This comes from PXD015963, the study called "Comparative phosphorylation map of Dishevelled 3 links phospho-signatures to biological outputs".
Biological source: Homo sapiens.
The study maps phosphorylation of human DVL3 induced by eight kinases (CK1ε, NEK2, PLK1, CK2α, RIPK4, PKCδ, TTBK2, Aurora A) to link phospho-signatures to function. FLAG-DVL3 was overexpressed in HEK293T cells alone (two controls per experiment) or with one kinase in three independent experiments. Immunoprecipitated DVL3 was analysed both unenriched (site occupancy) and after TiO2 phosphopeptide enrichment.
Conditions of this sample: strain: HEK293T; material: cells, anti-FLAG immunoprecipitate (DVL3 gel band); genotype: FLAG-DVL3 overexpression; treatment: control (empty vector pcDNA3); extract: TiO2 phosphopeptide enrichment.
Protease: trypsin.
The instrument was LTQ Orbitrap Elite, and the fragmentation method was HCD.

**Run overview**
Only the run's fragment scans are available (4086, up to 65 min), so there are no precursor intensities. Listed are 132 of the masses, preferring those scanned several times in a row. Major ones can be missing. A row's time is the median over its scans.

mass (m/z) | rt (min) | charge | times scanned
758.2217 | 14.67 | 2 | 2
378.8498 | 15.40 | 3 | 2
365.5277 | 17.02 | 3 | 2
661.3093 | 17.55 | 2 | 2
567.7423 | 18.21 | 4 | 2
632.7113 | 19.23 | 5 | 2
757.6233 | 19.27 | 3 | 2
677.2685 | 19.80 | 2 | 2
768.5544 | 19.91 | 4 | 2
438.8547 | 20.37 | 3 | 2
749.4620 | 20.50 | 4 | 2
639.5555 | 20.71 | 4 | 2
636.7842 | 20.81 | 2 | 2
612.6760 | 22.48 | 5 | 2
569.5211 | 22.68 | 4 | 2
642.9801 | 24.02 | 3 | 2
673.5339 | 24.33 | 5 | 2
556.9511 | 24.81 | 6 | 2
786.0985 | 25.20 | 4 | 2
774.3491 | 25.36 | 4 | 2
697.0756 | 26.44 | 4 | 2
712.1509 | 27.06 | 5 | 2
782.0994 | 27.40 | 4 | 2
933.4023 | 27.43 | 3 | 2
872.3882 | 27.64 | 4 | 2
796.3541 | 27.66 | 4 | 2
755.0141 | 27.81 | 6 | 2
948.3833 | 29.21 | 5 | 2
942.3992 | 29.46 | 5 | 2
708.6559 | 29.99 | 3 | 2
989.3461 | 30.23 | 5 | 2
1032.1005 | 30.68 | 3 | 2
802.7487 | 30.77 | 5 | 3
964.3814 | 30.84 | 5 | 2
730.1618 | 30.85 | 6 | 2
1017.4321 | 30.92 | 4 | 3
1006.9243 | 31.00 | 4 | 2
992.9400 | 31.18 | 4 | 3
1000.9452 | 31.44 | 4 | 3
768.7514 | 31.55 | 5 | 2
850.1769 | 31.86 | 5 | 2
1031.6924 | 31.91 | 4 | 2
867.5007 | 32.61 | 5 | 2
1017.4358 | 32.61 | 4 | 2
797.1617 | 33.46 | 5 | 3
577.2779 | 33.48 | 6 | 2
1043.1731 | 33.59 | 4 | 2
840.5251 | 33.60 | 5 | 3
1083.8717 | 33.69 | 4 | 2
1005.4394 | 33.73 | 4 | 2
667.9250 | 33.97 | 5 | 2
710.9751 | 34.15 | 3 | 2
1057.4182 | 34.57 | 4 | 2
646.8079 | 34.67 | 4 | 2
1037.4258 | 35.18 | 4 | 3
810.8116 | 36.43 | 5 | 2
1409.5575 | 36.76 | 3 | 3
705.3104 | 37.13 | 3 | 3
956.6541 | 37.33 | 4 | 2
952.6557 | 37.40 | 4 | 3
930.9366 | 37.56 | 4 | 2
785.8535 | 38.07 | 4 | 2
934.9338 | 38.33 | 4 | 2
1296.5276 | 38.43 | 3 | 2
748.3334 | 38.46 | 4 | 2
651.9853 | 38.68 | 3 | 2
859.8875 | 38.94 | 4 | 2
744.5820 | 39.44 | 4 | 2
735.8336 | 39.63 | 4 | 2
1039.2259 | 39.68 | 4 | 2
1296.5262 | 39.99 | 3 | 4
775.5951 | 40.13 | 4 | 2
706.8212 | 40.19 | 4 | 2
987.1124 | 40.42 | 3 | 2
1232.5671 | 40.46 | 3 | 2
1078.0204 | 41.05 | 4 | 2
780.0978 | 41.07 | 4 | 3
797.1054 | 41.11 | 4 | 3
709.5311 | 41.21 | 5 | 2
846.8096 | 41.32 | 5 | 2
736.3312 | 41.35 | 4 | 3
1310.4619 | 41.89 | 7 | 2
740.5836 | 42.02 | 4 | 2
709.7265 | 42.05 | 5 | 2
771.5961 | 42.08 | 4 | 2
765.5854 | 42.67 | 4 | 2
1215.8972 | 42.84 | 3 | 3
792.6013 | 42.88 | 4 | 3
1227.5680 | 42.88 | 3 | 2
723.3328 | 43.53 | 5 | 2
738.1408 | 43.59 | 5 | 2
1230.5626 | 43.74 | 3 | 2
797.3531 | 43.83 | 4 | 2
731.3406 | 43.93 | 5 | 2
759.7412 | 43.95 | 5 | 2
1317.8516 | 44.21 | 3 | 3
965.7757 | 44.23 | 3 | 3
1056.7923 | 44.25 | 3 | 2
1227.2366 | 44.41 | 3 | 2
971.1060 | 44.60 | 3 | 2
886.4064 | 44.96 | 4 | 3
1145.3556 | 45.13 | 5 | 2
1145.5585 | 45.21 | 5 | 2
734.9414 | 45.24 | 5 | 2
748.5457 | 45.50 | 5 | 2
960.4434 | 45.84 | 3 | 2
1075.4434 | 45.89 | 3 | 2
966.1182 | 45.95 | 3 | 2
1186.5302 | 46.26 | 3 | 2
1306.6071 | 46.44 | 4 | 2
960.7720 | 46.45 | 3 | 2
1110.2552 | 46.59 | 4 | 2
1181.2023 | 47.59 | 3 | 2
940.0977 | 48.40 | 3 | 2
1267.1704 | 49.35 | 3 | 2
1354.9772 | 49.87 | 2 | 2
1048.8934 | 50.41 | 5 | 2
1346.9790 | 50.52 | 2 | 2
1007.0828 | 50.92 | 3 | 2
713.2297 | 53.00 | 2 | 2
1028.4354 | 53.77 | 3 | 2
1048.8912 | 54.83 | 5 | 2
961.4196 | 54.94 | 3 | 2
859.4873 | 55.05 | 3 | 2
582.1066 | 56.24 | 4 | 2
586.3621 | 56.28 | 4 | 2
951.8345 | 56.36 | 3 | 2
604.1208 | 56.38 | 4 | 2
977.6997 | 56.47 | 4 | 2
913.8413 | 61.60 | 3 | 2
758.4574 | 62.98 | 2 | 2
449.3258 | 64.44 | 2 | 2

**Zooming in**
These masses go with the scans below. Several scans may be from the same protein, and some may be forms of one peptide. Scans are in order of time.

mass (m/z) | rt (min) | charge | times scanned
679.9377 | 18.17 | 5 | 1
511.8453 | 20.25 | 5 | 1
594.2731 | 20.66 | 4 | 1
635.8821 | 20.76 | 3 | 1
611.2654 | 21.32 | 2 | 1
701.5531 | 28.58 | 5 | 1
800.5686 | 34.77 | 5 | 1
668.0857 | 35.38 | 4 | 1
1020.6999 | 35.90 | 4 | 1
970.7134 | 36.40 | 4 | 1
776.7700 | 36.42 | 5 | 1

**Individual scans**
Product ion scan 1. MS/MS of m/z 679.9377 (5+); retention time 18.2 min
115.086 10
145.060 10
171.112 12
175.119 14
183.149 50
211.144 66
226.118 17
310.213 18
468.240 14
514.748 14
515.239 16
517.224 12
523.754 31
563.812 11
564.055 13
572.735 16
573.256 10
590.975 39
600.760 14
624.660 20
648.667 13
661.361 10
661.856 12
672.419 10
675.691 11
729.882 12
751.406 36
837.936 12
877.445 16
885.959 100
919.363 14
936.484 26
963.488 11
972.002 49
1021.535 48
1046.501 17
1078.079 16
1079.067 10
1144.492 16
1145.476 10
Suggested sequence: GSAS[+79.9663]PHKSSPQPLVATPSQHHQQQQQQIKR (confidence 60%); alternatively GSASPHKSS[+79.9663]PQPLVATPSQHHQQQQQQIKR (confidence 20%); alternatively GSASPHKS[+79.9663]SPQPLVATPSQHHQQQQQQIKR (confidence 5%)
Positional isomers that this scan does not fully resolve.
Interpreted peaks (best match): 145.060 -> b2, 171.112 -> VA internal, 175.119 -> y1, 183.149 -> PL-CO internal, 211.144 -> PL internal, 226.118 -> PQ internal, 310.213 -> PLV internal, 523.754 -> b11-H3PO4^2, 590.975 -> y14^3, 624.660 -> y15^3, 661.361 -> y10^2, 672.419 -> y5, 729.882 -> y11^2, 751.406 -> y19^3, 877.445 -> y14-NH3^2, 885.959 -> y14^2, 919.363 -> b9, 936.484 -> y15^2, 963.488 -> y16-NH3^2, 972.002 -> y16^2, 1021.535 -> y17^2, 1046.501 -> b11-H3PO4, 1078.079 -> y18^2, 1144.492 -> b11

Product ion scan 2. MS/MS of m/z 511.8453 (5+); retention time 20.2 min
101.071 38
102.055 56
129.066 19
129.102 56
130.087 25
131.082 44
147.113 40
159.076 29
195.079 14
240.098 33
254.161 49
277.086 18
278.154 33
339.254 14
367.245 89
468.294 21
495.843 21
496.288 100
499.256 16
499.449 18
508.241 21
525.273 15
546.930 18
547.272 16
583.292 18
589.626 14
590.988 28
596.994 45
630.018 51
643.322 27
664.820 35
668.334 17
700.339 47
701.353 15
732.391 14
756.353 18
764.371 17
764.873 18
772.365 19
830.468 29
Suggested sequence: RPLEM[+15.9949]EQQQAYRPEM[+15.9949]KTEMK (confidence 98%)
Interpreted peaks: 101.071 -> imm(Q), 102.055 -> imm(E), 129.102 -> y1-H2O, 130.087 -> y1-NH3, 147.113 -> y1, 254.161 -> b2, 277.086 -> EM[+15.9949] internal, 278.154 -> y2, 339.254 -> a3, 367.245 -> b3, 468.294 -> a4, 496.288 -> b4, 508.241 -> y4, 583.292 -> y9^2, 643.322 -> b5, 664.820 -> y10^2, 700.339 -> y11^2, 764.371 -> y12^2, 764.873 -> b12-H2O^2, 772.365 -> b6

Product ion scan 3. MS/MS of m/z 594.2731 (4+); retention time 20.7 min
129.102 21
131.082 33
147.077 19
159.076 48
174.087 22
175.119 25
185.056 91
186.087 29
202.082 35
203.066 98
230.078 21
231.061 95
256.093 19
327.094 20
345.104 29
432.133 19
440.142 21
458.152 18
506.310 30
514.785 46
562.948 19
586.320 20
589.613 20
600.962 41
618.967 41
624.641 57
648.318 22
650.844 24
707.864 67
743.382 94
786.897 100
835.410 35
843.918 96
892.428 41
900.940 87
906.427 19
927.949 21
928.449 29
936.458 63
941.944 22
Suggested sequence: DDNSAANNSANEKERHDAIFR (confidence 99%)
Interpreted peaks: 131.082 -> SA-CO internal, 159.076 -> SA internal, 174.087 -> NS-CO internal, 175.119 -> y1, 186.087 -> AN internal, 202.082 -> NS internal, 203.066 -> a2, 230.078 -> DN internal, 231.061 -> b2, 327.094 -> b3-H2O, 345.104 -> b3, 432.133 -> b4, 506.310 -> y4, 562.948 -> y14^3, 586.320 -> y9^2, 600.962 -> y15^3, 624.641 -> y16^3, 648.318 -> y17^3, 650.844 -> y10^2, 707.864 -> y11^2, 743.382 -> y12^2, 786.897 -> y13^2, 835.410 -> y14-NH3^2, 843.918 -> y14^2, 892.428 -> y15-NH3^2, 900.940 -> y15^2, 927.949 -> y16-NH3^2, 928.449 -> y16-NH3^2 13C, 936.458 -> y16^2

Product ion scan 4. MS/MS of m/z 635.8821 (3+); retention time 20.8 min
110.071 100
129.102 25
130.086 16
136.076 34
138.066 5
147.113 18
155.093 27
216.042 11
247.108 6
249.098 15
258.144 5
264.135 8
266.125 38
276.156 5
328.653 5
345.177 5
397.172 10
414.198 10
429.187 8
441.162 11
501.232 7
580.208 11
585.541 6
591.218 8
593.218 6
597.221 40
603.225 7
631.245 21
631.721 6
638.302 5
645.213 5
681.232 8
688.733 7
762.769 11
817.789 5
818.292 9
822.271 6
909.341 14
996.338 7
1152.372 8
Suggested sequence: HQYSDYDY[+79.9663]HSSS[+79.9663]EK (confidence 60%); alternatively HQYSDYDY[+79.9663]HSS[+79.9663]SEK (confidence 20%); alternatively HQYSDYDY[+79.9663]HS[+79.9663]SSEK (confidence 10%)
Positional isomers that this scan does not fully resolve.
Interpreted peaks (best match): 110.071 -> imm(H), 129.102 -> y1-H2O, 130.086 -> y1-NH3, 136.076 -> imm(Y), 147.113 -> y1, 216.042 -> imm(Y(ph)), 249.098 -> b2-NH3, 258.144 -> y2-H2O, 266.125 -> b2, 276.156 -> y2, 328.653 -> y6-H3PO4^2, 345.177 -> y3-H3PO4, 429.187 -> b3, 603.225 -> p-H3PO4^3, 631.245 -> b5, 645.213 -> b9^2, 688.733 -> b10^2, 909.341 -> b7, 1152.372 -> b8

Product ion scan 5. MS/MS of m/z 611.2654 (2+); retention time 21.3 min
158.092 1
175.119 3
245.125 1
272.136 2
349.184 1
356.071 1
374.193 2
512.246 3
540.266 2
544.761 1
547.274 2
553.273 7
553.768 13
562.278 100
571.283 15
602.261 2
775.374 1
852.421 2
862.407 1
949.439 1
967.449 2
Suggested sequence: RDS[+79.9663]LGTYSSR (confidence 60%); alternatively RDSLGT[+79.9663]YSSR (confidence 35%)
Positional isomers that this scan does not fully resolve.
Interpreted peaks (best match): 158.092 -> y1-NH3, 175.119 -> y1, 245.125 -> y2-NH3, 272.136 -> b2, 349.184 -> y3, 512.246 -> y4, 562.278 -> p-H3PO4^2, 602.261 -> p-H2O^2, 775.374 -> b7-H3PO4, 852.421 -> y8-H3PO4, 862.407 -> b8-H3PO4, 949.439 -> b9-H3PO4, 967.449 -> y9-H3PO4

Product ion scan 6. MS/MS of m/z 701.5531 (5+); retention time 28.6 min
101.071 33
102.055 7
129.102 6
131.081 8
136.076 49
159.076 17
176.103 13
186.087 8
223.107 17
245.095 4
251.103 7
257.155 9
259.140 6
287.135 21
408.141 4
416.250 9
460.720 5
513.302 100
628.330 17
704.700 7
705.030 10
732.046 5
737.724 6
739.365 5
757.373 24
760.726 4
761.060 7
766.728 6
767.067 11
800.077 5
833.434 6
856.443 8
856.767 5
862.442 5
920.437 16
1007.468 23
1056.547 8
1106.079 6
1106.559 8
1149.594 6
Suggested sequence: TGQPM[+15.9949]IHIYLDKETGKPKGDATVSYEDPPTAK (confidence 85%)
Interpreted peaks: 101.071 -> imm(Q), 102.055 -> imm(E), 129.102 -> y1-H2O, 131.081 -> a2, 136.076 -> imm(Y), 159.076 -> b2, 186.087 -> GQ internal, 223.107 -> SY-CO internal, 245.095 -> PM[+15.9949] internal, 251.103 -> SY internal, 257.155 -> y5^2, 259.140 -> a3, 287.135 -> b3, 408.141 -> YED internal, 416.250 -> y4, 460.720 -> y8^2, 513.302 -> y5, 628.330 -> y6, 739.365 -> y7-H2O, 757.373 -> y7, 800.077 -> b22^3, 920.437 -> y8, 1007.468 -> y9

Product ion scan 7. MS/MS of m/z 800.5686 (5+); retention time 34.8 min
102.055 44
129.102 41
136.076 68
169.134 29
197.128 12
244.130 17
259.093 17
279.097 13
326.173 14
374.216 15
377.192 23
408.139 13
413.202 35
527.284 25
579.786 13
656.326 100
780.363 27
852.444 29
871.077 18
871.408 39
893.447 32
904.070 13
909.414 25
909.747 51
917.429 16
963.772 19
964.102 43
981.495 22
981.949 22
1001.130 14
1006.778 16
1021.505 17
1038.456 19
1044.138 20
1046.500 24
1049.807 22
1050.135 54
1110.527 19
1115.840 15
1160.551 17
Suggested sequence: DKPSVEPVEEYDYEDLKESSNSVSNHQLSGFDQAR (confidence 99%)
Interpreted peaks: 102.055 -> imm(E), 136.076 -> imm(Y), 169.134 -> PV-CO internal, 197.128 -> PV internal, 244.130 -> b2, 259.093 -> EE internal, 279.097 -> YD internal, 326.173 -> VEP internal, 374.216 -> y3, 377.192 -> b7^2, 408.139 -> EYD internal, 413.202 -> PSVE internal, 527.284 -> b5, 579.786 -> y10^2, 656.326 -> b6, 780.363 -> y7, 852.444 -> b8, 871.077 -> y23^3, 871.408 -> y23^3 13C, 893.447 -> y8, 909.414 -> y24^3, 909.747 -> b24^3, 917.429 -> y17^2, 963.772 -> y25^3, 964.102 -> y25^3 13C, 981.495 -> b9, 981.949 -> y18^2, 1006.778 -> y26^3, 1021.505 -> y9, 1049.807 -> y27^3, 1050.135 -> y27^3 13C, 1110.527 -> b10

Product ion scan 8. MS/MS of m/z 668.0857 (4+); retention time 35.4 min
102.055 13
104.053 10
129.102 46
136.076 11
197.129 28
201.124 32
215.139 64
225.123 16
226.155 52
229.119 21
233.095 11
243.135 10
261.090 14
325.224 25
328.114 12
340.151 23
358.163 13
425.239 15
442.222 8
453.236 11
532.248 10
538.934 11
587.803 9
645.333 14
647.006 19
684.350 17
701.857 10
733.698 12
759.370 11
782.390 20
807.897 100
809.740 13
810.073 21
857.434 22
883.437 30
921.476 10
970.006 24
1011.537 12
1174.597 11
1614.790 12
Suggested sequence: ELDIMEPKVPDDIYKTHLENNR (confidence 99%)
Interpreted peaks: 102.055 -> a1, 104.053 -> imm(M), 136.076 -> imm(Y), 197.129 -> VP internal, 201.124 -> LD-CO internal, 215.139 -> a2, 225.123 -> b2-H2O, 226.155 -> PK internal, 229.119 -> LD internal, 233.095 -> ME-CO internal, 243.135 -> b2, 261.090 -> ME internal, 325.224 -> PKV internal, 328.114 -> PDD internal, 340.151 -> b3-H2O, 358.163 -> b3, 442.222 -> y7^2, 453.236 -> b4-H2O, 532.248 -> y4, 538.934 -> y13^3, 587.803 -> y9^2, 645.333 -> y5, 647.006 -> y16^3, 701.857 -> y11^2, 733.698 -> y18^3, 759.370 -> y12^2, 782.390 -> y6, 807.897 -> y13^2, 809.740 -> y20^3, 810.073 -> y20^3 13C, 857.434 -> y14^2, 883.437 -> y7, 921.476 -> y15^2, 970.006 -> y16^2, 1011.537 -> y8, 1174.597 -> y9, 1614.790 -> y13

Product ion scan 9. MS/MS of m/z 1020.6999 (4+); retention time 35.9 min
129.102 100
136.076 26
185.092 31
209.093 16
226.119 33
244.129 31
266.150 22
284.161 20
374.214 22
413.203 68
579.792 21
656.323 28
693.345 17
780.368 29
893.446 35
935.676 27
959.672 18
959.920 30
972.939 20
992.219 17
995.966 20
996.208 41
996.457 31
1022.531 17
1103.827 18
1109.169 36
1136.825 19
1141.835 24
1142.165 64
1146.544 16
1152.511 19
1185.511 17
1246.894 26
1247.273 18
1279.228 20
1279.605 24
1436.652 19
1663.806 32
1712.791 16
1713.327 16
Suggested sequence: DKPSVEPVEEYDYEDLKES[+79.9663]SNSVSNHQLSGFDQAR via the M+1 peak (confidence 15%); alternatively DKPSVEPVEEYDYEDLKESSNS[+79.9663]VSNHQLSGFDQAR via the M+1 peak (confidence 15%); alternatively DKPSVEPVEEYDYEDLKESS[+79.9663]NSVSNHQLSGFDQAR via the M+1 peak (confidence 15%); alternatively DKPSVEPVEEYDYEDLKESSNSVS[+79.9663]NHQLSGFDQAR via the M+1 peak (confidence 10%)
Positional isomers that this scan does not fully resolve.
Interpreted peaks (best match): 136.076 -> imm(Y), 226.119 -> b2-H2O, 244.129 -> b2, 266.150 -> PSV-H2O internal, 284.161 -> PSV internal, 374.214 -> y3, 413.203 -> PSVE internal, 579.792 -> y10^2, 656.323 -> b6, 780.368 -> y7, 893.446 -> y8, 959.672 -> y33^4, 959.920 -> y33^4 13C, 972.939 -> y18-H3PO4^2, 995.966 -> p-H3PO4^4, 996.208 -> p-H3PO4^4 13C, 996.457 -> p-H3PO4^4 13C2, 1141.835 -> y29^3, 1142.165 -> y29^3 13C, 1246.894 -> y32^3, 1279.228 -> y33^3

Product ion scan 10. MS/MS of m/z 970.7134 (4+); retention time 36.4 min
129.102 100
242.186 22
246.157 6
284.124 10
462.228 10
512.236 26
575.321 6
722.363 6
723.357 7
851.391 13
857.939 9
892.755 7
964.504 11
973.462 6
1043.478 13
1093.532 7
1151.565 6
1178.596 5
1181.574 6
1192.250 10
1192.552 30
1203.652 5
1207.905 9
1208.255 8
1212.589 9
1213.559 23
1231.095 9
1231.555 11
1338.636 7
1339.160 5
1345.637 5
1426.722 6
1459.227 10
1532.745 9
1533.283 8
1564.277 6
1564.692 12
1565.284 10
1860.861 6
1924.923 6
Suggested sequence: LKPGEIDPNPETKPARPDPIDM[+15.9949]DEDELEM[+15.9949]LSEAR (confidence 85%)
Interpreted peaks: 242.186 -> b2, 246.157 -> y2, 284.124 -> PGE internal, 462.228 -> y4, 512.236 -> PGEID internal, 575.321 -> y5, 722.363 -> y6, 851.391 -> y7, 964.504 -> b9, 1093.532 -> y9, 1213.559 -> y32^3, 1345.637 -> y23^2

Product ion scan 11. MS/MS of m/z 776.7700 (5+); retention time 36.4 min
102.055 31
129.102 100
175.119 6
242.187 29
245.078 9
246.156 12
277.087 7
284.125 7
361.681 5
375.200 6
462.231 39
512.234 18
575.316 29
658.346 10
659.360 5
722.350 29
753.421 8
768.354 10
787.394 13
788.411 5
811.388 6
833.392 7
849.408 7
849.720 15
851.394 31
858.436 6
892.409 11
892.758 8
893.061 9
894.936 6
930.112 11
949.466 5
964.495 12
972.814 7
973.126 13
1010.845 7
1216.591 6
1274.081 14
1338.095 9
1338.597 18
The same neutral mass as scan 10, in a different charge state and at about the same time. The peaks in common include that scan's b2, y2, y4, y5, y6 and y7.
Suggested sequence: LKPGEIDPNPETKPARPDPIDM[+15.9949]DEDELEM[+15.9949]LSEAR (confidence 85%)
Interpreted peaks: 102.055 -> imm(E), 175.119 -> y1, 242.187 -> b2, 246.156 -> y2, 284.125 -> PGE internal, 361.681 -> y6^2, 375.200 -> y3, 462.231 -> y4, 512.234 -> PGEID internal, 575.316 -> y5, 722.350 -> y6, 753.421 -> b7, 787.394 -> y7-CH4SO, 851.394 -> y7

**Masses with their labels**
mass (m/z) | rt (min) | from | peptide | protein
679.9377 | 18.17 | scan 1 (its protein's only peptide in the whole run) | GSAS[+79.9663]PHKSSPQPLVATPSQHHQQQQQQIKR (site uncertain) | CXXC1 (rests on one peptide)
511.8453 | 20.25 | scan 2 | RPLEM[+15.9949]EQQQAYRPEM[+15.9949]KTEMK | HNRNPUL1
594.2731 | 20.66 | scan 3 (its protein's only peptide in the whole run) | DDNSAANNSANEKERHDAIFR | EIF4G2 (rests on one peptide)
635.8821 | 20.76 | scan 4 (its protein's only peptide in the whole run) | HQYSDYDY[+79.9663]HSSS[+79.9663]EK (site uncertain) | TJP2 (rests on one peptide)
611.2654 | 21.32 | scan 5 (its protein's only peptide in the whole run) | RDS[+79.9663]LGTYSSR (site uncertain) | TNKS1BP1 (rests on one peptide)
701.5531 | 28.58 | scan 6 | TGQPM[+15.9949]IHIYLDKETGKPKGDATVSYEDPPTAK | EWSR1
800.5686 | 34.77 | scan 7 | DKPSVEPVEEYDYEDLKESSNSVSNHQLSGFDQAR | HBS1L
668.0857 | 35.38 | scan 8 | ELDIMEPKVPDDIYKTHLENNR | PSMD2
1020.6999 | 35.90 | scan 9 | DKPSVEPVEEYDYEDLKES[+79.9663]SNSVSNHQLSGFDQAR via the M+1 peak (only a guess) | HBS1L, if the peptide is right
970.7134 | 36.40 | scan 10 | LKPGEIDPNPETKPARPDPIDM[+15.9949]DEDELEM[+15.9949]LSEAR | CDC5L
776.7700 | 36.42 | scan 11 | LKPGEIDPNPETKPARPDPIDM[+15.9949]DEDELEM[+15.9949]LSEAR | CDC5L